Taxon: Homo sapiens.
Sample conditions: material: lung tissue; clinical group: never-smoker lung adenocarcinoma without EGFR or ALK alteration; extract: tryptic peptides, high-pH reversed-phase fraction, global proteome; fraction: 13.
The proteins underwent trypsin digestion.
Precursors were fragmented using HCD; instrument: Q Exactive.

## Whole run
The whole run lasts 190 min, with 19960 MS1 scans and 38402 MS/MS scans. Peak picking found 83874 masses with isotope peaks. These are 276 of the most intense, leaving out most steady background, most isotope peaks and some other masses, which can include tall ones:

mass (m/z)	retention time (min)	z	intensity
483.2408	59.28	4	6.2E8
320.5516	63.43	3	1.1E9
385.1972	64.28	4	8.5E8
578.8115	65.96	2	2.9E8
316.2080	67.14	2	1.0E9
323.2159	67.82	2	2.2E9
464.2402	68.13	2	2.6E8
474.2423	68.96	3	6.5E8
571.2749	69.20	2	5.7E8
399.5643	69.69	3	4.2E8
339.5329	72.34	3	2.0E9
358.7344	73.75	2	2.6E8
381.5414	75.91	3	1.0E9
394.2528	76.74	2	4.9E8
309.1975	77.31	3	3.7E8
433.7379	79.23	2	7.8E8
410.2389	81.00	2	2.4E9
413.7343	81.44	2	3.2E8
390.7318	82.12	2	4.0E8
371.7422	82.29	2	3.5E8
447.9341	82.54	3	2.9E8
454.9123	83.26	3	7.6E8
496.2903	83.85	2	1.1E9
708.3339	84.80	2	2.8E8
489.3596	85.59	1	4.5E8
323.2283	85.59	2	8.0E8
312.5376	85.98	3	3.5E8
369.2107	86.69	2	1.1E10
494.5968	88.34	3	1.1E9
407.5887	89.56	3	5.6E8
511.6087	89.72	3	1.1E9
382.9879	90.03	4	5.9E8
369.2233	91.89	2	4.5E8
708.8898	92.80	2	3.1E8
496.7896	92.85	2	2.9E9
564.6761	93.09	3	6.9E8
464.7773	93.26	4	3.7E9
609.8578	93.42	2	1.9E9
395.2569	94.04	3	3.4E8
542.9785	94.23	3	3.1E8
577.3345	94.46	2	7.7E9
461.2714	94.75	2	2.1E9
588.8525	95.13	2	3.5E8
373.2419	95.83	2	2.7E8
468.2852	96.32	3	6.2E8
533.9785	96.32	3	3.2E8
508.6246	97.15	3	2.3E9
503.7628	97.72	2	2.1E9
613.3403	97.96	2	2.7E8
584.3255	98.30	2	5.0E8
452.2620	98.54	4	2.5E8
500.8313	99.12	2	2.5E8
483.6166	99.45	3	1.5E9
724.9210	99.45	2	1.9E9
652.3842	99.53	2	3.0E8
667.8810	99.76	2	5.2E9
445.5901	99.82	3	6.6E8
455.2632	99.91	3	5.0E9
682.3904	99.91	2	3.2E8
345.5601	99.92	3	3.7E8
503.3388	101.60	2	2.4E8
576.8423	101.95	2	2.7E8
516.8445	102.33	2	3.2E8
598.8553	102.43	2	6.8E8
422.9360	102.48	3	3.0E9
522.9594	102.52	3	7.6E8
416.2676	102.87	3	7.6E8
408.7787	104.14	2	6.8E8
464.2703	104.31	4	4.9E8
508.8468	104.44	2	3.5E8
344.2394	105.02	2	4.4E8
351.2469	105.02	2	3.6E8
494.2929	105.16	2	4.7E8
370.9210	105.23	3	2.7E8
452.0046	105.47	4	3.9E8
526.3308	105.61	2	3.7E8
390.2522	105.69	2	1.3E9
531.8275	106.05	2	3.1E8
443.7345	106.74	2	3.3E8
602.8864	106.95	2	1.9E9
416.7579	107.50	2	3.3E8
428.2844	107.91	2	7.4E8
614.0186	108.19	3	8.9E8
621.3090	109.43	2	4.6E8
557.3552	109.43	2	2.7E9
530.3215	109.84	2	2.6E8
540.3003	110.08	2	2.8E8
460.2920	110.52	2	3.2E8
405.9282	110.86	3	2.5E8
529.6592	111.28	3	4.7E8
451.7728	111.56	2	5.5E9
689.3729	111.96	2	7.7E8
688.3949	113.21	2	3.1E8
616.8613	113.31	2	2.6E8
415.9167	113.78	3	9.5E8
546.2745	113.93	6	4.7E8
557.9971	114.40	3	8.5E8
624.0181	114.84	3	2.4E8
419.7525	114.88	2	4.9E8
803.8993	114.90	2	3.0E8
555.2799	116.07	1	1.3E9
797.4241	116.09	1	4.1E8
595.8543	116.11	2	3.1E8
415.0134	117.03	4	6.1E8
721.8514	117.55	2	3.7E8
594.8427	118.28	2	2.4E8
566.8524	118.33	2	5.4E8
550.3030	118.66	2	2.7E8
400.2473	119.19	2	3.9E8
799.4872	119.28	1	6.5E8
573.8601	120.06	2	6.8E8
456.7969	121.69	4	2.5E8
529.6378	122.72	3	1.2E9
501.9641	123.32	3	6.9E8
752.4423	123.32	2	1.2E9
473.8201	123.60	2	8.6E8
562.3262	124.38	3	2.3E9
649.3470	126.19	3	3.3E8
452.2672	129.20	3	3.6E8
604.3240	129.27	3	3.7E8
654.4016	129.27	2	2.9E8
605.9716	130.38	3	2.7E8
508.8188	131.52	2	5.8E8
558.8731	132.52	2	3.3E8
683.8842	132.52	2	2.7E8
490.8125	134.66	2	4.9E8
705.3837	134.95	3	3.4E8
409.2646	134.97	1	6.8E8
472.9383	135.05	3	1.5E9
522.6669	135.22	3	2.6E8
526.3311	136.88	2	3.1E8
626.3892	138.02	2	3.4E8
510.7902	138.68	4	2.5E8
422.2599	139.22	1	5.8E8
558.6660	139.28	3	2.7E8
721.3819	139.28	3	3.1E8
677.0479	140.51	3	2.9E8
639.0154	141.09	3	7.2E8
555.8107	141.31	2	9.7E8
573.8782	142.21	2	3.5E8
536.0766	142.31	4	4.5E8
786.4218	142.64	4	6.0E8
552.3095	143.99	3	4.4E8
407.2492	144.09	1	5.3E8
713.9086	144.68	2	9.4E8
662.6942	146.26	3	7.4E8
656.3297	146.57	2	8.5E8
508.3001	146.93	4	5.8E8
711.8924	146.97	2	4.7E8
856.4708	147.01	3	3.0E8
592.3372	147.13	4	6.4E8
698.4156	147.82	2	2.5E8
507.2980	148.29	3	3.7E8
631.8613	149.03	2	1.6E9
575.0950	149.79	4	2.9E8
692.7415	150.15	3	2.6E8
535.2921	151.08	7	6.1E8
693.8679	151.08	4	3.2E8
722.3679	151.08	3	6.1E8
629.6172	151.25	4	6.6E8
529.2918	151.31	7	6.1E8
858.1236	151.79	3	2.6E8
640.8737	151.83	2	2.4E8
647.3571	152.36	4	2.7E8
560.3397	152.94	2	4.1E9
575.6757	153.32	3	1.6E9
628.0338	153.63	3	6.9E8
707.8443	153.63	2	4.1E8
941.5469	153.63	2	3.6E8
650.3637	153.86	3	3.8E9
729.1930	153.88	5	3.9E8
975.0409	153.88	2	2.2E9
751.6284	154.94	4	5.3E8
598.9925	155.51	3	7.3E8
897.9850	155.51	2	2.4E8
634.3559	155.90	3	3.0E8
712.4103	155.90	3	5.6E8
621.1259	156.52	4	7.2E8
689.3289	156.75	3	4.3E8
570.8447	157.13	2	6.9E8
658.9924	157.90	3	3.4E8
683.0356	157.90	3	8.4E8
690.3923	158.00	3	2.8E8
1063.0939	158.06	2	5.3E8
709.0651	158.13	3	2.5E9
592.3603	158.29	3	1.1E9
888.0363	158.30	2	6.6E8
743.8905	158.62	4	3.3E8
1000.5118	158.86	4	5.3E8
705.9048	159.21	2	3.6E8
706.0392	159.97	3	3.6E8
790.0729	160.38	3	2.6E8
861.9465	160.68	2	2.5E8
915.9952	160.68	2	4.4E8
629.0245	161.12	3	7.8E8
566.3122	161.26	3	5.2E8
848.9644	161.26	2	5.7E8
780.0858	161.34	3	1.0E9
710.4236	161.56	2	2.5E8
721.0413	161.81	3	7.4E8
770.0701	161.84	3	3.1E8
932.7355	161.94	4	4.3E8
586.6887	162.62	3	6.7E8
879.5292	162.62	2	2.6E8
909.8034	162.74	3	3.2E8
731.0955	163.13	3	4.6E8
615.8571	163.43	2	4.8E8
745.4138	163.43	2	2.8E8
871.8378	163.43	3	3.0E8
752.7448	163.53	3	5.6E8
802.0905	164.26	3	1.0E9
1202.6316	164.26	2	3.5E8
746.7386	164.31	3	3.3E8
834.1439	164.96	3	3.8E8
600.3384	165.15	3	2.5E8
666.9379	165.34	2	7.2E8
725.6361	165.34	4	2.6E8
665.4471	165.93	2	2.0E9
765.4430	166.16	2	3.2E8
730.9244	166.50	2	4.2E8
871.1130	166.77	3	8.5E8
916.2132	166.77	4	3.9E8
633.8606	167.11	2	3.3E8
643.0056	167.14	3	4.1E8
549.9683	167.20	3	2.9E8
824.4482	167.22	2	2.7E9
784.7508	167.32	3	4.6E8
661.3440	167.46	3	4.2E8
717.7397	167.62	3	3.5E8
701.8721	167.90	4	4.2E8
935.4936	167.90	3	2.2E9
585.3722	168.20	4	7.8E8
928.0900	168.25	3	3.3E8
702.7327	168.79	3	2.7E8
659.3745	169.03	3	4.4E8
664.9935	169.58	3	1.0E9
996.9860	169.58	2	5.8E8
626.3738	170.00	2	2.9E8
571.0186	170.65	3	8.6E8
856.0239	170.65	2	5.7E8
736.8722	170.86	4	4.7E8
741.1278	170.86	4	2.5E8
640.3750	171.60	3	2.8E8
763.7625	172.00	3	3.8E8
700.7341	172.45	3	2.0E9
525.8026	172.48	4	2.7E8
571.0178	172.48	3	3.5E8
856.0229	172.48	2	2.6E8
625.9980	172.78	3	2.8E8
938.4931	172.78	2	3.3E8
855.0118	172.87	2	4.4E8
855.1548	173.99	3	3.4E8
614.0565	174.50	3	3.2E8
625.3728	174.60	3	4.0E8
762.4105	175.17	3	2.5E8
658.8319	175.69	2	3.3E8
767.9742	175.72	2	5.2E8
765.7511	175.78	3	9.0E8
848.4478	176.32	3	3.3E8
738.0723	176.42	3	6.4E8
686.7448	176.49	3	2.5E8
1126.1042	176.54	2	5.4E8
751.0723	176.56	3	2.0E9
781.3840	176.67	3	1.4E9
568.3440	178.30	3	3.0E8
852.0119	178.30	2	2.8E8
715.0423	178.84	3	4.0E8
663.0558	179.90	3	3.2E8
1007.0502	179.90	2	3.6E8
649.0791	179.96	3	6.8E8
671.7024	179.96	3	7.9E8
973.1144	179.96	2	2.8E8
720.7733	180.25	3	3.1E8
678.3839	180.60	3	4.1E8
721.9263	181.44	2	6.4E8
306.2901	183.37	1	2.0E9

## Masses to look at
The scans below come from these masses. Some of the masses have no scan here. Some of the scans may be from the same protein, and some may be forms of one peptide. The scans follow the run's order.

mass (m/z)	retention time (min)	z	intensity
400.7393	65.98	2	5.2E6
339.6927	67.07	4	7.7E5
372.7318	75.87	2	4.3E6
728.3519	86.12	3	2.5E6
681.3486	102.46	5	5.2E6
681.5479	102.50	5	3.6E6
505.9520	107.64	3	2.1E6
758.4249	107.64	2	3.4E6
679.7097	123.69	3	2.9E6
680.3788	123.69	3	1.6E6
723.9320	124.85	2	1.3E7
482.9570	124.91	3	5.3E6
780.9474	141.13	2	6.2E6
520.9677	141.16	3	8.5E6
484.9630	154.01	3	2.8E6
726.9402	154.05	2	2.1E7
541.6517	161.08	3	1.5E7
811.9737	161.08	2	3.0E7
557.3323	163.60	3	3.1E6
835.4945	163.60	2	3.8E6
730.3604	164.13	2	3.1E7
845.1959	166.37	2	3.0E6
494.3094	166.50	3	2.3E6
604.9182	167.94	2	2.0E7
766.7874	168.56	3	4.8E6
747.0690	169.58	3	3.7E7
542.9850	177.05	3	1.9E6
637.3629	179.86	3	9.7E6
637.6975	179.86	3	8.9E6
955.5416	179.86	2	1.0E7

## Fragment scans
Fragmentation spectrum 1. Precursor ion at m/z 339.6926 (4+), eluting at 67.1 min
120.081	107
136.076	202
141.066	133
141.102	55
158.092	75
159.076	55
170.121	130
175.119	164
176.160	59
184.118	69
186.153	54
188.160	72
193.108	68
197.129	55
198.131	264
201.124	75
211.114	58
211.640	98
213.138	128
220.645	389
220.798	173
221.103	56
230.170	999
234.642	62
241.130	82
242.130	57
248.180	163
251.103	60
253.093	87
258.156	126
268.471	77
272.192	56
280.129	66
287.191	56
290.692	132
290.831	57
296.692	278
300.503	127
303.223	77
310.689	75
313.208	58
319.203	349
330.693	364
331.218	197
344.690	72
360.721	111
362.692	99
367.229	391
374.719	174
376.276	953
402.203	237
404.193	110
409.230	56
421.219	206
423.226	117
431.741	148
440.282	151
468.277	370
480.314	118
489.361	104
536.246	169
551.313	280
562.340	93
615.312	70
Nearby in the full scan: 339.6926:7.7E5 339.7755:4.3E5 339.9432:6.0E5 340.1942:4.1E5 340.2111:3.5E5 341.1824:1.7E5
Ions assigned: 230.170 (whole tag); 376.276 (y_1+); 468.277 (b_2+); 551.313 (b_3-CH4SO+); 331.218 (b_1+); 440.282 (a_2+); 489.361 (y_2+); 303.223 (a_1+); 615.312 (b_3+); 234.642 (b_2++)
Best hit: (tmt)-THM(ox)HDLK(tmt)
Reliability: 98%

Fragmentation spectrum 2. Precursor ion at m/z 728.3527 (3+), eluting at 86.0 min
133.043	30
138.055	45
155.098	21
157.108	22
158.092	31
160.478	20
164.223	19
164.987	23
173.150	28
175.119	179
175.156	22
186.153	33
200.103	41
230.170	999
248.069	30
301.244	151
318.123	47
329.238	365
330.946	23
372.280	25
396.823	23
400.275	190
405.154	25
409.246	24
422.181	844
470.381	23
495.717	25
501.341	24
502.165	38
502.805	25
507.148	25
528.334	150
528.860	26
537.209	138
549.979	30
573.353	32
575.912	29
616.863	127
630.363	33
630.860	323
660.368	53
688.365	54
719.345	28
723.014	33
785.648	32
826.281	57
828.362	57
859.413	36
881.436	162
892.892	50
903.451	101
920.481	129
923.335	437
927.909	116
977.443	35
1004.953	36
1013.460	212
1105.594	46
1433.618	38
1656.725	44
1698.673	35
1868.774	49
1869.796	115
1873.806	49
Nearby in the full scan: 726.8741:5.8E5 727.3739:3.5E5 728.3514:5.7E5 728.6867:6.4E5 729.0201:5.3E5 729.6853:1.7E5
Ions assigned: 230.170 (whole tag); 422.181 (y_3+); 923.335 (y_7+); 329.238 (b_1+); 630.860 (b_7++); 400.275 (b_2+); 175.119 (y_1+); 881.436 (b_11++); 301.244 (a_1+); 528.334 (b_3+); 537.209 (y_4+); 927.909 (y_13++); 903.451 (b_6+); 826.281 (y_6+); 828.362 (y_11++); 688.365 (b_4+); 660.368 (a_4+); 318.123 (y_2-NH3+); 200.103 (AQ internal); 573.353 (SQK(tmt) internal); 158.092 (y_1-NH3+); 133.043 (C(cam) immonium); 248.069 (C(cam)S internal); 405.154 (y_3-NH3+); 372.280 (a_2+); 157.108 (y_1-H2O+)
Best hit: (tmt)-VAQC(cam)SQK(tmt)PC(cam)EDSC(cam)R
Reliability: 99%

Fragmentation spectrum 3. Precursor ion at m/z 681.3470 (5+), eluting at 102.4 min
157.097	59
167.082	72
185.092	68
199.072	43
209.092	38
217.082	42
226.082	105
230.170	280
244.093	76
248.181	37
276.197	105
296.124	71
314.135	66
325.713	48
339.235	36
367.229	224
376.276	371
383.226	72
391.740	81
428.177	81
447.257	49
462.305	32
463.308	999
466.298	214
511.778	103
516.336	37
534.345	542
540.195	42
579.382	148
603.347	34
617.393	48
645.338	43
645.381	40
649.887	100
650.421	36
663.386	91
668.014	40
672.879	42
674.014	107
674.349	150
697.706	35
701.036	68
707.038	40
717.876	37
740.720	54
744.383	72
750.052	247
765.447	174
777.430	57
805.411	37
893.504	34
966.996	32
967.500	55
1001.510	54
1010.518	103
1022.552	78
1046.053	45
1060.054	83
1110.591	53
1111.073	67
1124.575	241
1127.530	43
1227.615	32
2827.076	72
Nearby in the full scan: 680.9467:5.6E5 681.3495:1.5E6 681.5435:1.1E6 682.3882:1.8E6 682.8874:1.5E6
Ions assigned: 463.308 (y_2+); 534.345 (y_3+); 376.276 (y_1+); 230.170 (whole tag); 367.229 (b_1+); 466.298 (b_2+); 765.447 (b_5+); 579.382 (b_3+); 511.778 (b_7++); 663.386 (y_4+); 428.177 (PSEN internal); 1022.552 (b_7+); 244.093 (DQ internal); 383.226 (b_5++); 167.082 (PS-H2O internal); 296.124 (EPS-H2O internal); 185.092 (PS internal); 314.135 (EPS internal); 157.097 (PS-CO internal); 777.430 (y_5+); 447.257 (b_6++); 325.713 (b_4++); 199.072 (ES-H2O internal); 217.082 (ES internal); 645.381 (y_4-H2O+); 516.336 (y_3-H2O+); 339.235 (a_1+); 650.421 (b_4+); 893.504 (b_6+)
Best hit: (tmt)-HVIADQEVM(ox)ETNRVESVEPSENEASK(tmt) with an M+1 precursor
Reliability: 80%
Next best: (tmt)-HVIADQEVMETNRVESVEP(ox)SENEASK(tmt) with an M+1 precursor 5%

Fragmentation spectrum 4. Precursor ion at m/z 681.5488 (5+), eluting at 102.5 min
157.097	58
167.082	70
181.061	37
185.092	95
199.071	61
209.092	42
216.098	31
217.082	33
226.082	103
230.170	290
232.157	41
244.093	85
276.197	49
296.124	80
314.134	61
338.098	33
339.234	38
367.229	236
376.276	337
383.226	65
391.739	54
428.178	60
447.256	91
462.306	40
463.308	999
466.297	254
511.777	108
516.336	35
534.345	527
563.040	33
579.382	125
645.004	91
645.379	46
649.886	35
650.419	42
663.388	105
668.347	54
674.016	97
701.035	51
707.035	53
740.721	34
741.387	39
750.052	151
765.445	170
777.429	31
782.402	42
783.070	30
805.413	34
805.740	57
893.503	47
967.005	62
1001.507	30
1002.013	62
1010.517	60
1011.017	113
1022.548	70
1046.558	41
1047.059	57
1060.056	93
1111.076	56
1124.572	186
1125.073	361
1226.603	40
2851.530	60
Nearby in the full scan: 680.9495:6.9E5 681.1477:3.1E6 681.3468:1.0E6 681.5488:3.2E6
Ions assigned: 463.308 (y_2+); 534.345 (y_3+); 376.276 (y_1+); 230.170 (whole tag); 466.297 (b_2+); 367.229 (b_1+); 765.445 (b_5+); 579.382 (b_3+); 511.777 (b_7++); 663.388 (y_4+); 185.092 (PS internal); 447.256 (b_6++); 244.093 (DQ internal); 296.124 (EPS-H2O internal); 167.082 (PS-H2O internal); 1022.548 (b_7+); 383.226 (b_5++); 199.071 (ES-H2O internal); 314.134 (EPS internal); 428.178 (PSEN internal); 157.097 (PS-CO internal); 668.347 (p-CH4SO^5); 893.503 (b_6+); 645.379 (y_4-H2O+); 650.419 (b_4+); 232.157 (y_2++); 339.234 (a_1+); 516.336 (y_3-H2O+); 217.082 (ES internal); 777.429 (y_5+); 216.098 (TN internal)
Best hit: (tmt)-HVIADQEVM(ox)ETNRVESVEPSENEASK(tmt) with an M+2 precursor
Reliability: 70%
Next best: (tmt)-HVIADQEVMETNRVESVEP(ox)SENEASK(tmt) with an M+2 precursor 15%

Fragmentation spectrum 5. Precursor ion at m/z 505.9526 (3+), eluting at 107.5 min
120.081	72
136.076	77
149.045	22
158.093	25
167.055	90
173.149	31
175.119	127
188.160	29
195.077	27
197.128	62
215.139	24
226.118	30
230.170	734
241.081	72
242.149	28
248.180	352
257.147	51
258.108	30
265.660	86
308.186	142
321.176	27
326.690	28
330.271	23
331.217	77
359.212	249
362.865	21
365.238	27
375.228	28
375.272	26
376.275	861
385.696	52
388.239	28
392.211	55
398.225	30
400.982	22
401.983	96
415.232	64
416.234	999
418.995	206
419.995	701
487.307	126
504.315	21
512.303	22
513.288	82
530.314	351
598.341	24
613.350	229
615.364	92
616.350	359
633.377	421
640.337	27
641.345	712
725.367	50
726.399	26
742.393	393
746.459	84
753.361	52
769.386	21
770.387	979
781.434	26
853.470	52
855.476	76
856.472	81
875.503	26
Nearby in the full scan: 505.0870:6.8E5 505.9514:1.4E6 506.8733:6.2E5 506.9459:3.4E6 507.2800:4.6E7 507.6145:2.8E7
Ions assigned: 416.234 (b_2+); 770.387 (b_5+); 376.275 (y_1+); 230.170 (whole tag); 641.345 (b_4+); 633.377 (y_3+); 742.393 (a_5+); 616.350 (y_3-NH3+); 359.212 (b_1+); 613.350 (a_4+); 308.186 (y_3-H2O++); 487.307 (y_2-H2O+); 615.364 (y_3-H2O+); 746.459 (y_4+); 513.288 (b_3+); 331.217 (a_1+); 753.361 (b_5-NH3+); 226.118 (PQ internal); 398.225 (b_2-H2O+); 258.108 (QE internal); 388.239 (a_2+); 242.149 (LQ internal); 875.503 (y_5+)
Best hit: (tmt)-EGPQELQEK(tmt)
Reliability: 99%

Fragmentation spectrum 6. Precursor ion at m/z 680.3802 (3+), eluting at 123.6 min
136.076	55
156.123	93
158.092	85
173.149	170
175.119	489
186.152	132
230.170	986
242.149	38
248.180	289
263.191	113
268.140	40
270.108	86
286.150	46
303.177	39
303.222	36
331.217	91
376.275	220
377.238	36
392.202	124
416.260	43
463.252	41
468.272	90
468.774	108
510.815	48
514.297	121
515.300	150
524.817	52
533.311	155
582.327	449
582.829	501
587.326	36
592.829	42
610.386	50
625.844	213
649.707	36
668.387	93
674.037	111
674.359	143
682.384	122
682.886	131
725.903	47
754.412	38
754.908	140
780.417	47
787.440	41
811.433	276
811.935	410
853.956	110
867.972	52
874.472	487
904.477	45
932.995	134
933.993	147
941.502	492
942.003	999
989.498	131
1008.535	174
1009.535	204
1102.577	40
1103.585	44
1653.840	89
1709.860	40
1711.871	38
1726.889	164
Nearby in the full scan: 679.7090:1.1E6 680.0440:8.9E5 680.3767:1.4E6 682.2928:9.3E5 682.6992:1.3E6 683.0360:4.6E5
Ions assigned: 230.170 (whole tag); 582.829 (b_6++ 13C); 175.119 (y_1+); 874.472 (y_8+); 582.327 (b_6++); 811.935 (b_11++ 13C); 811.433 (b_11++); 625.844 (b_7++); 674.359 (y_6+); 754.908 (b_10++ 13C); 682.886 (b_8++ 13C); 989.498 (y_9+); 682.384 (b_8++); 674.037 (p-NH3+++); 853.956 (y_13++); 468.774 (b_4++ 13C); 331.217 (b_1+); 468.272 (b_4++); 158.092 (y_1-NH3+); 867.972 (b_12++); 524.817 (b_5++); 725.903 (b_9++); 286.150 (y_2-NH3+); 1103.585 (y_10+ 13C); 416.260 (y_3+); 463.252 (a_2+); 787.440 (y_7+); 1102.577 (y_10+); 303.177 (y_2+); 754.412 (b_10++); 303.222 (a_1+); 587.326 (y_5+)
Best hit: (tmt)-TC(cam)SK(tmt)LDSISGNLQR with an M+2 precursor
Reliability: 99%

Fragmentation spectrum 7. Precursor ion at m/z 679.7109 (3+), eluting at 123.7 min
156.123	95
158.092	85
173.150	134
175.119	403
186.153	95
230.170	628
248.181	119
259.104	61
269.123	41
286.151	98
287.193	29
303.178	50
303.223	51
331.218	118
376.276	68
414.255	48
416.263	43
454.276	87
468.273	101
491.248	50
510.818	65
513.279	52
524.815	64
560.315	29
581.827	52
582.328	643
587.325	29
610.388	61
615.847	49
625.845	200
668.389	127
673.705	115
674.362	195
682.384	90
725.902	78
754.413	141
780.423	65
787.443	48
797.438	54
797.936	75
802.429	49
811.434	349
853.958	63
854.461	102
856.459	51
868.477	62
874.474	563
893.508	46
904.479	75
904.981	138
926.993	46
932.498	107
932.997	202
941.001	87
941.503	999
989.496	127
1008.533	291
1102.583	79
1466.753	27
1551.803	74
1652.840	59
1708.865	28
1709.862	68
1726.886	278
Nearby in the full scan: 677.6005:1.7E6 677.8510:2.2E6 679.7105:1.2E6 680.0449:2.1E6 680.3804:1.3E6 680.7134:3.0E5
Ions assigned: 582.328 (b_6++); 230.170 (whole tag); 874.474 (y_8+); 175.119 (y_1+); 811.434 (b_11++); 625.845 (b_7++); 674.362 (y_6+); 754.413 (b_10++); 989.496 (y_9+); 331.218 (b_1+); 673.705 (p-H2O+++); 854.461 (y_13++ 13C); 468.273 (b_4++); 286.151 (y_2-NH3+); 682.384 (b_8++); 158.092 (y_1-NH3+); 1102.583 (y_10+); 725.902 (b_9++); 524.815 (b_5++); 853.958 (y_13++); 259.104 (SGN internal); 513.279 (y_4-NH3+); 856.459 (y_8-H2O+); 303.223 (a_1+); 303.178 (y_2+); 491.248 (b_2+); 802.429 (b_11-H2O++); 787.443 (y_7+); 416.263 (y_3+); 587.325 (y_5+)
Best hit: (tmt)-TC(cam)SK(tmt)LDSISGNLQR
Reliability: 99%

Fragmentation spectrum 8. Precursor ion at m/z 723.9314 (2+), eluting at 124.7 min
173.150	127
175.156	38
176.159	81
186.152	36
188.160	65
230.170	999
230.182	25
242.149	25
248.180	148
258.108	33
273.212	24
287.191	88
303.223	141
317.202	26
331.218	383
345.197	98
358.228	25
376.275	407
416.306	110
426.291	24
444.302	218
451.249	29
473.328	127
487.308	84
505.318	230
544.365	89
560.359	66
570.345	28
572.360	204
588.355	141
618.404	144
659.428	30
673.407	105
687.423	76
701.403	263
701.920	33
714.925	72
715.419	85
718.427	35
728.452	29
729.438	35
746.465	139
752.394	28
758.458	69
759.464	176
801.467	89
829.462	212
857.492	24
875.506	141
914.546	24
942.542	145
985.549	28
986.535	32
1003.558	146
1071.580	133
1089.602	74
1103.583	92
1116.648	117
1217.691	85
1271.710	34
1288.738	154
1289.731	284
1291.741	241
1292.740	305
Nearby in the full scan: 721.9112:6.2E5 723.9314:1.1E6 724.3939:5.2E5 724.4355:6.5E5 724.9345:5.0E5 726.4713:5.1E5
Ions assigned: 230.170 (whole tag); 376.275 (y_1+); 331.218 (b_1+); 701.403 (b_4+); 505.318 (y_2+); 444.302 (b_2+); 829.462 (b_5+); 572.360 (b_3+); 1003.558 (y_6+); 942.542 (b_6+); 618.404 (y_3+); 303.223 (a_1+); 875.506 (y_5+); 746.465 (y_4+); 1071.580 (b_7+); 1116.648 (y_7+); 416.306 (a_2+); 673.407 (a_4+); 544.365 (a_3+); 801.467 (a_5+); 715.419 (p-NH3++); 487.308 (y_2-H2O+); 714.925 (p-H2O++); 729.438 (y_4-NH3+); 258.108 (QE internal); 986.535 (y_6-NH3+); 728.452 (y_4-H2O+); 985.549 (y_6-H2O+); 242.149 (LQ internal); 426.291 (b_2-H2O+); 914.546 (a_6+); 857.492 (y_5-H2O+)
Best hit: (tmt)-TLQEQLEK(tmt)
Reliability: 99%
Apparently also in the isolation window: (tmt)-SGLTVPTSPK(tmt)/2 at m/z 722.94, with 473.328 (y_2+); 560.359 (y_3+); 588.355 (b_4+); 687.423 (b_5+); 758.458 (y_5+)

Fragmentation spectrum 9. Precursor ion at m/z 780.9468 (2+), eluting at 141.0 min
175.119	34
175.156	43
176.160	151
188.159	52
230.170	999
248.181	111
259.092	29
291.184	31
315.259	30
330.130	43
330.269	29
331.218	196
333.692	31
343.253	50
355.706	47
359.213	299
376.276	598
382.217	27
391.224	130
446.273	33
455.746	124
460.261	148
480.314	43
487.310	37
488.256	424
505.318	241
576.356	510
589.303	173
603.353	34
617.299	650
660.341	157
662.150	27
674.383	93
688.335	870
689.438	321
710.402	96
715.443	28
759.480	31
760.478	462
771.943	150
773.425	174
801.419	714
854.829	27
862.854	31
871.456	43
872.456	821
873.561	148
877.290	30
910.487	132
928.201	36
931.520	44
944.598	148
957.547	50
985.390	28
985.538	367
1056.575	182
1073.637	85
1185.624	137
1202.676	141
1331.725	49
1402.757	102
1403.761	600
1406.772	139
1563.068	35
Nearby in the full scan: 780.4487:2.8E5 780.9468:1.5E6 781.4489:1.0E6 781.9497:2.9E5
Ions assigned: 230.170 (whole tag); 688.335 (b_4+); 872.456 (b_6+); 801.419 (b_5+); 617.299 (b_3+); 376.276 (y_1+); 576.356 (y_3+); 760.478 (y_5+); 488.256 (b_2+); 985.538 (b_7+); 689.438 (y_4+); 359.213 (b_1+); 505.318 (y_2+); 331.218 (a_1+); 1056.575 (b_8+); 773.425 (a_5+); 589.303 (a_3+); 660.341 (a_4+); 771.943 (p-H2O++); 873.561 (y_6+); 460.261 (a_2+); 944.598 (y_7+); 1202.676 (y_9+); 1185.624 (b_9+); 1073.637 (y_8+); 957.547 (a_7+); 330.130 (EEA internal); 487.310 (y_2-H2O+); 259.092 (EE internal)
Best hit: (tmt)-EEEAIALAEK(tmt)
Reliability: 99%

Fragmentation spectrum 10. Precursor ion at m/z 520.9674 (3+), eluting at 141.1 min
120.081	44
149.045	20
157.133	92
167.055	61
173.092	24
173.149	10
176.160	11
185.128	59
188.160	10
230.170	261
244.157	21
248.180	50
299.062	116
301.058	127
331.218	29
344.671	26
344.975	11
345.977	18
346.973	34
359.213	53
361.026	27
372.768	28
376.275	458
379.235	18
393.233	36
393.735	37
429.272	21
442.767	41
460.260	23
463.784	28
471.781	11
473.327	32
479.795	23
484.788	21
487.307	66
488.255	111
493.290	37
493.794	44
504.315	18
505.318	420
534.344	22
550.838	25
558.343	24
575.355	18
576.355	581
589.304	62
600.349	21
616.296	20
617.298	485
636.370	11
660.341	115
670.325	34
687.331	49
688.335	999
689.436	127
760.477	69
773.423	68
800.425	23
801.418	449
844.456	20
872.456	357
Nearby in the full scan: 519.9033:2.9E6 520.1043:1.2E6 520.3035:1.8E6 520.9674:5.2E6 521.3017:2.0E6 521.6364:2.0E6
Same neutral mass as scan 9, in a different charge state and at about the same time. The peaks in common include that scan's b_4+, b_5+, b_6+, y_1+, y_2+, y_3+, y_4+ and y_5+.
Ions assigned: 688.335 (b_4+); 576.355 (y_3+); 617.298 (b_3+); 376.275 (y_1+); 801.418 (b_5+); 505.318 (y_2+); 872.456 (b_6+); 230.170 (whole tag); 689.436 (y_4+); 660.341 (a_4+); 488.255 (b_2+); 157.133 (AI-CO internal); 760.477 (y_5+); 773.423 (a_5+); 487.307 (y_2-H2O+); 589.304 (a_3+); 185.128 (AI internal); 359.213 (b_1+); 670.325 (b_4-H2O+); 331.218 (a_1+); 558.343 (y_3-H2O+); 460.260 (a_2+); 244.157 (y_2-H2O++); 844.456 (a_6+)
Best hit: (tmt)-EEEAIALAEK(tmt)
Reliability: 99%

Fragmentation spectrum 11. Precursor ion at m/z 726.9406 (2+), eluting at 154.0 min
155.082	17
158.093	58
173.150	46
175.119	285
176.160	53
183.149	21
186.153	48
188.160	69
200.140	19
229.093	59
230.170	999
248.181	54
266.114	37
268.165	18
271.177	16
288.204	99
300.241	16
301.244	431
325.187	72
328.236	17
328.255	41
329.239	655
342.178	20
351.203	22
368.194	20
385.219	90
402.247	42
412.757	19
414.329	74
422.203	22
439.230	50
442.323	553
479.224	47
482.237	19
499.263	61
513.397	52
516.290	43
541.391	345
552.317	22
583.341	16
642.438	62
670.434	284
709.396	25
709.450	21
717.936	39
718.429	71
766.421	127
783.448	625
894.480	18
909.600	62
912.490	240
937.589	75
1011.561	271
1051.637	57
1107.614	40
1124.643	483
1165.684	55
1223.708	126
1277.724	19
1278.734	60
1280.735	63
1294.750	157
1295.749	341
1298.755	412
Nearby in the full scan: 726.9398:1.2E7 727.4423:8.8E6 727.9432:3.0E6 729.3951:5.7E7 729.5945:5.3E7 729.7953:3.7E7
Ions assigned: 230.170 (whole tag); 329.239 (b_1+); 783.448 (y_7+); 442.323 (b_2+); 1124.643 (y_10+); 301.244 (a_1+); 541.391 (b_3+); 175.119 (y_1+); 670.434 (b_4+); 1011.561 (y_9+); 912.490 (y_8+); 766.421 (y_7-NH3+); 288.204 (y_2+); 385.219 (y_3-NH3+); 937.589 (b_7+); 414.329 (a_2+); 325.187 (PLN internal); 718.429 (p-NH3++); 642.438 (a_4+); 909.600 (a_7+); 499.263 (y_4-NH3+); 229.093 (NN internal); 158.093 (y_1-NH3+); 1051.637 (b_8+); 1165.684 (b_9+); 513.397 (a_3+); 439.230 (PLNN internal); 516.290 (y_4+); 402.247 (y_3+); 1107.614 (y_10-NH3+); 717.936 (p-H2O++); 709.396 (y_6-NH3+); 552.317 (PLNNL internal); 709.450 (b_5-H2O+); 342.178 (LNN internal); 894.480 (y_8-H2O+); 268.165 (GPL internal); 155.082 (GP internal); 271.177 (y_2-NH3+)
Best hit: (tmt)-VLVEGPLNNLR
Reliability: 99%

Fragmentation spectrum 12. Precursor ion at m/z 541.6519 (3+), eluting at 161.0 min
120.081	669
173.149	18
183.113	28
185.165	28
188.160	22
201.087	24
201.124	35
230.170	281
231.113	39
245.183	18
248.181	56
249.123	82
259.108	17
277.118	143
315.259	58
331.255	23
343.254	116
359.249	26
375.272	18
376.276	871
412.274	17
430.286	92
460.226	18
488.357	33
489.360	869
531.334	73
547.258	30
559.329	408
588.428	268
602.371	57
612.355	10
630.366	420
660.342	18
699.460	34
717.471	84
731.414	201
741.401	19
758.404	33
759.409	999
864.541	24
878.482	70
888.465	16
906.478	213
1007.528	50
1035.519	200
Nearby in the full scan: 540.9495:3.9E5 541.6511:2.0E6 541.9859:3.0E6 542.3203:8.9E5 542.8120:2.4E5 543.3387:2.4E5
Ions assigned: 759.409 (b_5+); 376.276 (y_1+); 489.360 (y_2+); 120.081 (F immonium); 630.366 (b_4+); 559.329 (b_3+); 230.170 (whole tag); 588.428 (y_3+); 906.478 (b_6+); 731.414 (a_5+); 1035.519 (b_7+); 277.118 (EF internal); 343.254 (b_1+); 430.286 (b_2+); 717.471 (y_4+); 249.123 (EF-CO internal); 531.334 (a_3+); 878.482 (a_6+); 315.259 (a_1+); 602.371 (a_4+); 1007.528 (a_7+); 699.460 (y_4-H2O+); 359.249 (y_1-NH3+); 201.087 (EA internal); 864.541 (y_5+); 741.401 (b_5-H2O+); 245.183 (y_2++); 412.274 (b_2-H2O+); 259.108 (EF-H2O internal); 888.465 (b_6-H2O+); 612.355 (b_4-H2O+)
Best hit: (tmt)-LSEAEFEVLK(tmt)
Reliability: 99%

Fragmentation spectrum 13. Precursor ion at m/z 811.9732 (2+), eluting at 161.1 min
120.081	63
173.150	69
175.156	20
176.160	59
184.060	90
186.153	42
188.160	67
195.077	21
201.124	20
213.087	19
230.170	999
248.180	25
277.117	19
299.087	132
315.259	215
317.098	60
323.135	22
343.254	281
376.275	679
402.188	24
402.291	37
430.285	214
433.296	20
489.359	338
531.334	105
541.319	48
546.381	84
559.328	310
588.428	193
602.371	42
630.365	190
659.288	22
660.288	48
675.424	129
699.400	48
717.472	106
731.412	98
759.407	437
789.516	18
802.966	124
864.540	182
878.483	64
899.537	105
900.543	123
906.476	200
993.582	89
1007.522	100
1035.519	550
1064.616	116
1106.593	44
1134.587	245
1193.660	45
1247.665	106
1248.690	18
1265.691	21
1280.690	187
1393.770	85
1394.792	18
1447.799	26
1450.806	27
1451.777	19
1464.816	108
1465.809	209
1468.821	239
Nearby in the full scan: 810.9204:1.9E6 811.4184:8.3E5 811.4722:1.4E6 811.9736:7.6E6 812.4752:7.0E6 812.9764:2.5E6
The same neutral mass as scan 12, in a different charge state and at about the same time. Shared peaks include that scan's b_5+, b_6+, b_7+, y_1+, y_2+, y_3+, y_4+ and y_5+.
Ions assigned: 230.170 (whole tag); 376.275 (y_1+); 1035.519 (b_7+); 759.407 (b_5+); 489.359 (y_2+); 559.328 (b_3+); 343.254 (b_1+); 1134.587 (b_8+); 315.259 (a_1+); 430.285 (b_2+); 906.476 (b_6+); 588.428 (y_3+); 630.365 (b_4+); 1280.690 (y_9+); 864.540 (y_5+); 802.966 (p-H2O++); 1064.616 (y_7+); 717.472 (y_4+); 1247.665 (b_9+); 531.334 (a_3+); 1007.522 (a_7+); 731.412 (a_5+); 993.582 (y_6+); 878.483 (a_6+); 120.081 (F immonium); 541.319 (b_3-H2O+); 1193.660 (y_8+); 1106.593 (a_8+); 602.371 (a_4+); 402.291 (a_2+); 277.117 (EF internal)
Best hit: (tmt)-LSEAEFEVLK(tmt)
Reliability: 99%

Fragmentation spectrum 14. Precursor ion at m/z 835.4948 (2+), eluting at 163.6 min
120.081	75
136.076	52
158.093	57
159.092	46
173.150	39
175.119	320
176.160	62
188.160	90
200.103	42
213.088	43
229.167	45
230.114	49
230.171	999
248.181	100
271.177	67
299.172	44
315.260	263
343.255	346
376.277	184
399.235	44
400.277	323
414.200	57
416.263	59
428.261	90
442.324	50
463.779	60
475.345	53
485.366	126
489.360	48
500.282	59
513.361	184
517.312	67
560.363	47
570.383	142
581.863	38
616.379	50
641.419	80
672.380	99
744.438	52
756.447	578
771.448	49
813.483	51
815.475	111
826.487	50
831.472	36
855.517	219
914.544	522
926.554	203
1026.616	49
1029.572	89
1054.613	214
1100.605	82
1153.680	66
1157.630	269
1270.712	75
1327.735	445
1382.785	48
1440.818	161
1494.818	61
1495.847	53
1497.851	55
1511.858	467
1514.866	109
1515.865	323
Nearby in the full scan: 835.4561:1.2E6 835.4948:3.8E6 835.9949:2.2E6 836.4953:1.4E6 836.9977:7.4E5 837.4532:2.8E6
Ions assigned: 230.171 (whole tag); 756.447 (b_6+); 914.544 (y_9+); 1327.735 (y_14+); 343.255 (b_1+); 400.277 (b_2+); 175.119 (y_1+); 1157.630 (y_12+); 315.260 (a_1+); 855.517 (b_7+); 1054.613 (b_9+); 926.554 (b_8+); 513.361 (b_3+); 570.383 (b_4+); 485.366 (a_3+); 815.475 (y_8+); 1029.572 (y_10+); 1100.605 (y_11+); 641.419 (b_5+); 1270.712 (y_13+); 517.312 (y_5+); 271.177 (y_2-NH3+); 1153.680 (b_10+); 416.263 (y_4+); 500.282 (y_5-NH3+); 414.200 (DVAQ internal); 158.093 (y_1-NH3+); 744.438 (y_7+); 616.379 (y_6+); 826.487 (p-H2O++); 230.114 (TGA internal); 1026.616 (a_9+); 1382.785 (b_13+); 299.172 (VAQ internal); 399.235 (y_4-NH3+); 200.103 (AQ internal)
Best hit: (tmt)-LGLGADVAQVTGALR
Reliability: 99%

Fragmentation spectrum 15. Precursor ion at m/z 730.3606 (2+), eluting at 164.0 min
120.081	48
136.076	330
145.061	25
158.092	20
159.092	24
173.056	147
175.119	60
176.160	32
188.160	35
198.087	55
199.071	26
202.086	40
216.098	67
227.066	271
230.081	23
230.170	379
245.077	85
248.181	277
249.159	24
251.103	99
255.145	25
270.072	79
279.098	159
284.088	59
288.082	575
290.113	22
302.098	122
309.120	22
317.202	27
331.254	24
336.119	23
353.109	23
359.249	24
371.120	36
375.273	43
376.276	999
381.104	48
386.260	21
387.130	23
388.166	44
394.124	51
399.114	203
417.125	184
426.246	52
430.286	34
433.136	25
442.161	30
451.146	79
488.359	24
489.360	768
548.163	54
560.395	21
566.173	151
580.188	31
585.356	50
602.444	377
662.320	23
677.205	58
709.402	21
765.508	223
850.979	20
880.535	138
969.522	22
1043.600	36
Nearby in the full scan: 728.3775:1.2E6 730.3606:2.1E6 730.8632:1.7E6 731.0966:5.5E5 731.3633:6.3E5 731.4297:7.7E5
Ions assigned: 376.276 (y_1+); 489.360 (y_2+); 288.082 (DGD internal); 230.170 (whole tag); 602.444 (y_3+); 136.076 (Y immonium); 227.066 (b_2-H2O+); 765.508 (y_4+); 399.114 (b_4-H2O+); 417.125 (b_4+); 279.098 (DY internal); 173.056 (DG internal); 880.535 (y_5+); 302.098 (b_3+); 251.103 (DY-CO internal); 245.077 (b_2+); 451.146 (DGDY internal); 284.088 (b_3-H2O+); 677.205 (b_6-H2O+); 394.124 (DYD internal); 1043.600 (y_6+); 580.188 (b_5+); 442.161 (YDY internal); 145.061 (DG-CO internal); 359.249 (y_1-NH3+); 336.119 (GDY internal)
Best hit: (ac)-SDGDYDYLIK(tmt)
Reliability: 99%

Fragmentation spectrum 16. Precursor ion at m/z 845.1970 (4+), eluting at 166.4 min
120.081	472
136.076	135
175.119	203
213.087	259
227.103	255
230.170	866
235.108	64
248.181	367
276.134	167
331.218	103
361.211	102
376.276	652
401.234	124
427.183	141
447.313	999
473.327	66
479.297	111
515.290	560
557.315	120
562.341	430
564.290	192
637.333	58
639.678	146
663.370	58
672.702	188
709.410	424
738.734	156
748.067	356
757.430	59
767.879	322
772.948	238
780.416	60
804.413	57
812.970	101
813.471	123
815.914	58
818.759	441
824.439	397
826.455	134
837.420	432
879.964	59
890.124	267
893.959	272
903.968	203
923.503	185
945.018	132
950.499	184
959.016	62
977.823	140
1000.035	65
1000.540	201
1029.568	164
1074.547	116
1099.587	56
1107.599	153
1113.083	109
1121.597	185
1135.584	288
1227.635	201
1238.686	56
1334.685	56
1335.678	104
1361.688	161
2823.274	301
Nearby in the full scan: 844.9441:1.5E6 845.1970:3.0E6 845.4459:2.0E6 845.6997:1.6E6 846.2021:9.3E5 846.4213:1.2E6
Ions assigned: 447.313 (y_2+); 230.170 (whole tag); 376.276 (y_1+); 515.290 (b_7++); 120.081 (F immonium); 818.759 (b_19+++); 837.420 (b_12-NH3++); 562.341 (y_3+); 709.410 (y_4+); 824.439 (y_5+); 748.067 (b_17+++); 767.879 (b_11++); 1135.584 (y_8+); 893.959 (b_13-NH3++); 890.124 (b_21+++); 213.087 (PD internal); 227.103 (PE internal); 1000.540 (b_15-NH3++ 13C); 1227.635 (b_19++); 564.290 (b_12+++); 672.702 (b_15+++); 1121.597 (b_17++); 923.503 (y_6+); 950.499 (b_14-NH3++); 1029.568 (b_7+); 1361.688 (y_10+); 639.678 (b_14+++); 427.183 (PDVD internal); 401.234 (b_5++); 1113.083 (b_17-NH3++); 361.211 (b_1+); 1000.035 (b_15-NH3++); 959.016 (b_14++); 780.416 (b_18+++); 1334.685 (b_21++)
Best hit: (tmt)-MLNGRLDNEFDRLIVPEPDVDFDAK(tmt) with an M+1 precursor
Reliability: 99%

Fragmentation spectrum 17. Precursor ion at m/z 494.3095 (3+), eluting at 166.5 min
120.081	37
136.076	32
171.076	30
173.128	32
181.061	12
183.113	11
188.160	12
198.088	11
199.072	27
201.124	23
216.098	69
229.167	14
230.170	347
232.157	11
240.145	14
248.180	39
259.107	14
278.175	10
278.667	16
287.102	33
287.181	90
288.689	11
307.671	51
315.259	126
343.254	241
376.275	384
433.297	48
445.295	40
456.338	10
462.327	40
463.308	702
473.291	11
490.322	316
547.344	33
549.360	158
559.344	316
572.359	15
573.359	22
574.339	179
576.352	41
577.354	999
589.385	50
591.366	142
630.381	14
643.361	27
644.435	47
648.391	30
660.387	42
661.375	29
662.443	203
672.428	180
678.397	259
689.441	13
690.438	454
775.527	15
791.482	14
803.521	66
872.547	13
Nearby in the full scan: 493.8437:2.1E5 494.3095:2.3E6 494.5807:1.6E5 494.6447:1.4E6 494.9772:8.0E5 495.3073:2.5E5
Ions assigned: 577.354 (b_3+); 463.308 (y_2+); 690.438 (b_4+); 376.275 (y_1+); 230.170 (whole tag); 559.344 (b_3-H2O+); 490.322 (b_2+); 678.397 (y_4+); 343.254 (b_1+); 662.443 (a_4+); 672.428 (b_4-H2O+); 574.339 (y_3-NH3+); 549.360 (a_3+); 591.366 (y_3+); 315.259 (a_1+); 287.181 (y_3-H2O++); 216.098 (SQ internal); 803.521 (b_5+); 660.387 (y_4-H2O+); 445.295 (y_2-H2O+); 462.327 (a_2+); 120.081 (F immonium); 173.128 (SI-CO internal); 661.375 (y_4-NH3+); 201.124 (SI internal); 573.359 (y_3-H2O+); 775.527 (a_5+); 791.482 (y_5+); 872.547 (b_6-H2O+); 183.113 (SI-H2O internal); 232.157 (y_2++); 198.088 (SQ-H2O internal)
Best hit: (tmt)-IFSILSQSK(tmt)
Reliability: 99%

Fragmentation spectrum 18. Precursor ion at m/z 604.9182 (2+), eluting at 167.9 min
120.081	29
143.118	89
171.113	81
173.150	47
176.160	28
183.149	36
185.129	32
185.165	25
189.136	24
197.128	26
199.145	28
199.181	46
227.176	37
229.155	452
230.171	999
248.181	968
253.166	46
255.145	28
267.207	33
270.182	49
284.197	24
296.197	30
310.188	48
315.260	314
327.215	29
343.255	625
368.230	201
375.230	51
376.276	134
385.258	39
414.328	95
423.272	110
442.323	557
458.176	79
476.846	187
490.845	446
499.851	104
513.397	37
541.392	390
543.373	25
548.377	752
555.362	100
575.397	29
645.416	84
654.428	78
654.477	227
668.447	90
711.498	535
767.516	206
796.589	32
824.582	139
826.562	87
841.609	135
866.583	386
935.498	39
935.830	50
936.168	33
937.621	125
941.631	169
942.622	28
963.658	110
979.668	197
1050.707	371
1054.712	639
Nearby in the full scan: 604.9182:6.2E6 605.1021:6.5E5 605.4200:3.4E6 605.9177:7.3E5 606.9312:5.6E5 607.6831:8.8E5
Ions assigned: 230.171 (whole tag); 343.255 (b_1+); 442.323 (b_2+); 711.498 (b_5+); 229.155 (y_2+); 490.845 (b_7++); 541.392 (b_3+); 866.583 (y_8+); 315.260 (a_1+); 654.477 (b_4+); 767.516 (y_7+); 368.230 (y_3-NH3+); 824.582 (b_6+); 963.658 (b_7-NH3+); 555.362 (y_5+); 414.328 (a_2+); 668.447 (y_6+); 143.118 (LG-CO internal); 171.113 (LG internal); 270.182 (VLG internal); 385.258 (y_3+); 513.397 (a_3+); 796.589 (a_6+); 327.215 (GIR internal); 199.145 (VV internal); 284.197 (LGI internal)
Best hit: (tmt)-LVVLGIRPI
Reliability: 99%

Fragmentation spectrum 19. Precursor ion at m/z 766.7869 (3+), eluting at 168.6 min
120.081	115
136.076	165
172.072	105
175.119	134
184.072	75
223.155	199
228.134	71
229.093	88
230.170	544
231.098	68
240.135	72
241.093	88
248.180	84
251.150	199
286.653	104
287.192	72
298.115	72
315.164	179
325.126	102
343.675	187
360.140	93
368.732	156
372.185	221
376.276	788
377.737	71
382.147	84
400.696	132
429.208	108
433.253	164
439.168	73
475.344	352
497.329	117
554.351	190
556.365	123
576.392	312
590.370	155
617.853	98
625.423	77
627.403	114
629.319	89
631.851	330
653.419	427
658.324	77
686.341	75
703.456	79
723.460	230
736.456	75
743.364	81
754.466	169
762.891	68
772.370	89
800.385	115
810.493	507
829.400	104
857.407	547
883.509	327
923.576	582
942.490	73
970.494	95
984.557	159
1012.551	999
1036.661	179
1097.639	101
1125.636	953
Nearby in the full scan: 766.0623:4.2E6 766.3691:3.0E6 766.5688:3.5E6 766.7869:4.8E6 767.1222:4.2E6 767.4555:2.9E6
Ions assigned: 1012.551 (b_8+); 1125.636 (b_9+); 376.276 (y_1+); 923.576 (y_6+); 230.170 (whole tag); 810.493 (y_5+); 653.419 (b_5+); 475.344 (y_2+); 631.851 (b_10++); 883.509 (b_7+); 576.392 (y_3+); 723.460 (y_4+); 223.155 (LH-CO internal); 251.150 (LH internal); 554.351 (b_4+); 1036.661 (y_7+); 754.466 (b_6+); 984.557 (a_8+); 497.329 (b_3+); 120.081 (F immonium); 1097.639 (a_9+); 360.140 (TEE internal); 625.423 (a_5+); 736.456 (b_6-H2O+); 287.192 (b_1+); 231.098 (TE internal)
Best hit: (tmt)-GPLGVTEELHIISFTVK(tmt)
Reliability: 99%

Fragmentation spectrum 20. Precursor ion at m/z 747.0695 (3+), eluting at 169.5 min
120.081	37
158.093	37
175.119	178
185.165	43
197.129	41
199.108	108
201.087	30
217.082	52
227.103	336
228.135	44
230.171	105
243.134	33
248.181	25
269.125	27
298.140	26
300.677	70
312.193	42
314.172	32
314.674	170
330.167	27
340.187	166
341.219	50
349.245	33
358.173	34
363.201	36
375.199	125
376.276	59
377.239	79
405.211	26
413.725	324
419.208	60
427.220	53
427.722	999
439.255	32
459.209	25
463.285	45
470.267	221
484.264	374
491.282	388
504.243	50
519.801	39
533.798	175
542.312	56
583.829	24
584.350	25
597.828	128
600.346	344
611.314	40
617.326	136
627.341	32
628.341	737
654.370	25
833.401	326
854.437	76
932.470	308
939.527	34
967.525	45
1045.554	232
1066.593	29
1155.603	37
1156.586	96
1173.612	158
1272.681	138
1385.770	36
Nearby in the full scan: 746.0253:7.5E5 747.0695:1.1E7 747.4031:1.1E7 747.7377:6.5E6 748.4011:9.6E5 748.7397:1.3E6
Ions assigned: 427.722 (b_5++); 628.341 (b_3+); 491.282 (b_2+); 484.264 (b_6++); 600.346 (a_3+); 227.103 (PE internal); 833.401 (y_7+); 932.470 (y_8+); 1045.554 (y_9+); 175.119 (y_1+); 533.798 (b_7++); 314.674 (b_3++); 340.187 (PEI internal); 1173.612 (y_10+); 1272.681 (y_11+); 617.326 (y_5+); 597.828 (b_8++); 375.199 (y_3+); 199.108 (PE-CO internal); 230.171 (whole tag); 1156.586 (y_10-NH3+); 377.239 (b_1+); 854.437 (b_5+); 419.208 (b_5-NH3++); 217.082 (SE internal); 341.219 (IVQ internal); 504.243 (y_4+); 967.525 (b_6+); 463.285 (a_2+); 228.135 (VQ internal); 611.314 (b_3-NH3+); 120.081 (F immonium); 1155.603 (y_10-H2O+); 158.093 (y_1-NH3+); 363.201 (b_4++); 1385.770 (y_12+); 358.173 (y_3-NH3+); 939.527 (a_6+); 349.245 (a_1+); 243.134 (EI internal); 314.172 (LEA internal); 439.255 (PEIV internal); 201.087 (EA internal); 1066.593 (b_7+); 330.167 (SEL internal); 654.370 (b_9++); 459.209 (SELE internal)
Best hit: (tmt)-FNHPEIVQLVSELEAER
Reliability: 99%

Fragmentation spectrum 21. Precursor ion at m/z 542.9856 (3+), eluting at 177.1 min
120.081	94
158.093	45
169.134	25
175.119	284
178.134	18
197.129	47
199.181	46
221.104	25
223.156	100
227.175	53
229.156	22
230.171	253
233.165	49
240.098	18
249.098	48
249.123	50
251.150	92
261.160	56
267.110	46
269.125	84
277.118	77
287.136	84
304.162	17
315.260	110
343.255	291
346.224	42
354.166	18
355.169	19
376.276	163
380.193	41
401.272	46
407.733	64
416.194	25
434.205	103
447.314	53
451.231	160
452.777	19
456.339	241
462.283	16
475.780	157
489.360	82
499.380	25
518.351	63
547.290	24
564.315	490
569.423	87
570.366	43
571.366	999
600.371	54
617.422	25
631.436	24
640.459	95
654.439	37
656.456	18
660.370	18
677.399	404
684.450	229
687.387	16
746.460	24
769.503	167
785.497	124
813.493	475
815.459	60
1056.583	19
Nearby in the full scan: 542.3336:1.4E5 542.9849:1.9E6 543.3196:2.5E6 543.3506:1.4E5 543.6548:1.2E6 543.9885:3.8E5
Ions assigned: 571.366 (b_3+); 564.315 (y_4+); 813.493 (b_5+); 677.399 (y_5+); 343.255 (b_1+); 175.119 (y_1+); 230.171 (whole tag); 456.339 (b_2+); 684.450 (b_4+); 451.231 (y_3+); 475.780 (b_6++); 785.497 (a_5+); 315.260 (a_1+); 434.205 (y_3-NH3+); 223.156 (HL-CO internal); 120.081 (F immonium); 251.150 (HL internal); 287.136 (y_2-NH3+); 277.118 (FE internal); 407.733 (y_6++); 261.160 (LF internal); 227.175 (LL internal); 249.123 (FE-CO internal); 233.165 (LF-CO internal); 249.098 (EH-H2O internal); 267.110 (EH internal); 199.181 (LL-CO internal); 158.093 (y_1-NH3+); 380.193 (LEH internal); 547.290 (y_4-NH3+); 1056.583 (y_8+); 660.370 (y_5-NH3+); 656.456 (a_4+); 304.162 (y_2+)
Best hit: (tmt)-LIDLEHLLFER
Reliability: 99%

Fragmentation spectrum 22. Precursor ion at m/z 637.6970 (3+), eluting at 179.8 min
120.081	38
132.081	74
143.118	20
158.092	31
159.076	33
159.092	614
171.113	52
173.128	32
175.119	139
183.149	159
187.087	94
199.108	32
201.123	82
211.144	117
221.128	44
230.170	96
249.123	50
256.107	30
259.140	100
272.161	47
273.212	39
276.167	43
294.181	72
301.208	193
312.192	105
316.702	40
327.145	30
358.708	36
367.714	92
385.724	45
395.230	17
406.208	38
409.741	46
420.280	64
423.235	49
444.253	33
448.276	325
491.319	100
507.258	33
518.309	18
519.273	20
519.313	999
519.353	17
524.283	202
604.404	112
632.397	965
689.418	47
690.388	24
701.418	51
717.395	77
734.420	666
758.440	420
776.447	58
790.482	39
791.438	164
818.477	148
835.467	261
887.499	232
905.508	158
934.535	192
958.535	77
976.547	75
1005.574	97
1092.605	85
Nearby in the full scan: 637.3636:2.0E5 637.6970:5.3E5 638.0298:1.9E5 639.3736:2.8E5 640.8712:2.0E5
Ions assigned: 519.313 (b_3+); 632.397 (b_4+); 734.420 (y_6+); 159.092 (W immonium); 448.276 (b_2+); 835.467 (y_7+); 887.499 (b_6-H2O+); 524.283 (y_4+); 301.208 (b_1+); 934.535 (y_8+); 183.149 (PL-CO internal); 905.508 (b_6+); 818.477 (b_5+); 175.119 (y_1+); 211.144 (PL internal); 604.404 (a_4+); 312.192 (TPL internal); 491.319 (a_3+); 259.140 (y_2-NH3+); 1005.574 (y_9+); 230.170 (whole tag); 367.714 (y_6++); 1092.605 (y_10+); 201.123 (VT internal); 717.395 (y_6-NH3+); 958.535 (b_7-H2O+); 976.547 (b_7+); 294.181 (TPL-H2O internal); 420.280 (a_2+); 171.113 (AV internal); 249.123 (TF internal); 423.235 (y_3+); 272.161 (AVT internal); 221.128 (TF-CO internal); 276.167 (y_2+); 273.212 (a_1+); 790.482 (a_5+); 406.208 (y_3-NH3+); 120.081 (F immonium); 358.708 (y_6-H2O++); 159.076 (SA internal); 507.258 (y_4-NH3+); 199.108 (TP internal); 173.128 (VT-CO internal); 158.092 (y_1-NH3+); 143.118 (AV-CO internal)
Best hit: (tmt)-AFALWSAVTPLTFTR with an M+1 precursor
Reliability: 99%

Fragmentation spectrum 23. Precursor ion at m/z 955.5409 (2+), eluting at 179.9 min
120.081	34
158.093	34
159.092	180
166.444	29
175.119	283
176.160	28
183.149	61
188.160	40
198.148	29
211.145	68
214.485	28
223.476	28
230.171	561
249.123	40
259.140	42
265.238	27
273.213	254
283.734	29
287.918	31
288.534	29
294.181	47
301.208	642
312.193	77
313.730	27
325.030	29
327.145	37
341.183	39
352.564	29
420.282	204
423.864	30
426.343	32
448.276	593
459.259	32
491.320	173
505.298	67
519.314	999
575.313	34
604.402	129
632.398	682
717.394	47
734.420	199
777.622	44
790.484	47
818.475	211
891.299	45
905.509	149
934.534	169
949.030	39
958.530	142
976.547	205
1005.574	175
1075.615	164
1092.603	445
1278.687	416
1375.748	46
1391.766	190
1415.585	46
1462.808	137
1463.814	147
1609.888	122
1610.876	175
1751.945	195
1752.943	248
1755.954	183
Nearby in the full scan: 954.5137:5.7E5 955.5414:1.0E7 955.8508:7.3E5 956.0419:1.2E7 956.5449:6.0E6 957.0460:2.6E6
Ions assigned: 519.314 (b_3+); 632.398 (b_4+); 301.208 (b_1+); 448.276 (b_2+); 230.171 (whole tag); 1092.603 (y_10+); 1278.687 (y_11+); 175.119 (y_1+); 273.213 (a_1+); 818.475 (b_5+); 976.547 (b_7+); 420.282 (a_2+); 734.420 (y_6+); 1391.766 (y_12+); 159.092 (W immonium); 1005.574 (y_9+); 491.320 (a_3+); 934.534 (y_8+); 1075.615 (b_8+); 905.509 (b_6+); 1463.814 (y_13+ 13C); 958.530 (b_7-H2O+); 1462.808 (y_13+); 604.402 (a_4+); 1609.888 (y_14+); 312.193 (TPL internal); 211.145 (PL internal); 183.149 (PL-CO internal); 294.181 (TPL-H2O internal); 717.394 (y_6-NH3+); 790.484 (a_5+); 259.140 (y_2-NH3+); 249.123 (TF internal); 120.081 (F immonium); 158.093 (y_1-NH3+); 459.259 (y_8-NH3++)
Best hit: (tmt)-AFALWSAVTPLTFTR
Reliability: 99%

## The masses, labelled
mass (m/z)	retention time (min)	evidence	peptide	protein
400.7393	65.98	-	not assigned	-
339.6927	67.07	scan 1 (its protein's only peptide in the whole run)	(tmt)-THM(ox)HDLK(tmt)	SEPTIN5 (rests on one peptide)
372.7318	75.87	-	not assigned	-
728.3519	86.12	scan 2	(tmt)-VAQC(cam)SQK(tmt)PC(cam)EDSC(cam)R	VWF
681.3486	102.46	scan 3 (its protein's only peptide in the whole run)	(tmt)-HVIADQEVM(ox)ETNRVESVEPSENEASK(tmt) with an M+1 precursor (site uncertain)	PNN (rests on one peptide)
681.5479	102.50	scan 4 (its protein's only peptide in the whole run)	(tmt)-HVIADQEVM(ox)ETNRVESVEPSENEASK(tmt) with an M+2 precursor (site uncertain)	PNN (rests on one peptide)
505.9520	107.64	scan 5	(tmt)-EGPQELQEK(tmt)	EMILIN2
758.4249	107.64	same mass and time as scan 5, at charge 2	(tmt)-EGPQELQEK(tmt)	EMILIN2
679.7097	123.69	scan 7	(tmt)-TC(cam)SK(tmt)LDSISGNLQR	EMILIN2
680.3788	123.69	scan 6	(tmt)-TC(cam)SK(tmt)LDSISGNLQR with an M+2 precursor	EMILIN2
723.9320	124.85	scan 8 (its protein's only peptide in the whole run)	(tmt)-TLQEQLEK(tmt)	PNN (rests on one peptide)
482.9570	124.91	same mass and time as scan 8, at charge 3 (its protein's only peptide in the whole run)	(tmt)-TLQEQLEK(tmt)	PNN (rests on one peptide)
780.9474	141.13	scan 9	(tmt)-EEEAIALAEK(tmt)	RAB27A
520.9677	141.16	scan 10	(tmt)-EEEAIALAEK(tmt)	RAB27A
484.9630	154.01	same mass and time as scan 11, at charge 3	(tmt)-VLVEGPLNNLR	UPF1
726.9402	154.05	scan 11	(tmt)-VLVEGPLNNLR	UPF1
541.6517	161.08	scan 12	(tmt)-LSEAEFEVLK(tmt)	VWF
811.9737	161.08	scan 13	(tmt)-LSEAEFEVLK(tmt)	VWF
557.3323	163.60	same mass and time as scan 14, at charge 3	(tmt)-LGLGADVAQVTGALR	MMP9
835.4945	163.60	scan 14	(tmt)-LGLGADVAQVTGALR	MMP9
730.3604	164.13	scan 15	(ac)-SDGDYDYLIK(tmt)	RAB27A
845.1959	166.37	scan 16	(tmt)-MLNGRLDNEFDRLIVPEPDVDFDAK(tmt) with an M+1 precursor	EMILIN2
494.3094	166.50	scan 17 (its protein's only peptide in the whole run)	(tmt)-IFSILSQSK(tmt)	ABCA1 (rests on one peptide)
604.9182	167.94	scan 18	(tmt)-LVVLGIRPI	UPF1
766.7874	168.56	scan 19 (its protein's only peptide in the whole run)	(tmt)-GPLGVTEELHIISFTVK(tmt)	STAT2 (rests on one peptide)
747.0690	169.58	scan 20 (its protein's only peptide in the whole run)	(tmt)-FNHPEIVQLVSELEAER	HDDC2 (rests on one peptide)
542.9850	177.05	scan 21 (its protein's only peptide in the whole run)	(tmt)-LIDLEHLLFER	RNF168 (rests on one peptide)
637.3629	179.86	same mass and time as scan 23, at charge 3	(tmt)-AFALWSAVTPLTFTR	MMP9
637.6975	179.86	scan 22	(tmt)-AFALWSAVTPLTFTR with an M+1 precursor	MMP9
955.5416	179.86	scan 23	(tmt)-AFALWSAVTPLTFTR	MMP9

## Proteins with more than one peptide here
- Scans 2, 12 and 13: 2 peptides of von Willebrand factor (VWF, P04275). These scans cover residues 1288-1297 and 2465-2478 of its 2813 residues.
- Scans 3, 4 and 8: 2 peptides of Pinin (PNN, Q9H307). These scans cover residues 7-14 and 398-423 of its 717 residues.
- Scans 5, 6, 7 and 16: 3 peptides of EMILIN-2 (EMILIN2, Q9BXX0). These scans cover residues 174-182, 425-449 and 712-725 of its 1053 residues.
- Scans 9, 10 and 15: 2 peptides of Ras-related protein Rab-27A (RAB27A, P51159). These scans cover residues 2-11 and 145-154 of its 221 residues.
- Scans 11 and 18: 2 peptides of Regulator of nonsense transcripts 1 (UPF1, Q92900). These scans cover residues 699-707 and 908-918 of its 1129 residues.
- Scans 14, 22 and 23: 2 peptides of Matrix metalloproteinase-9 (MMP9, P14780). These scans cover residues 144-158 and 604-618 of its 707 residues.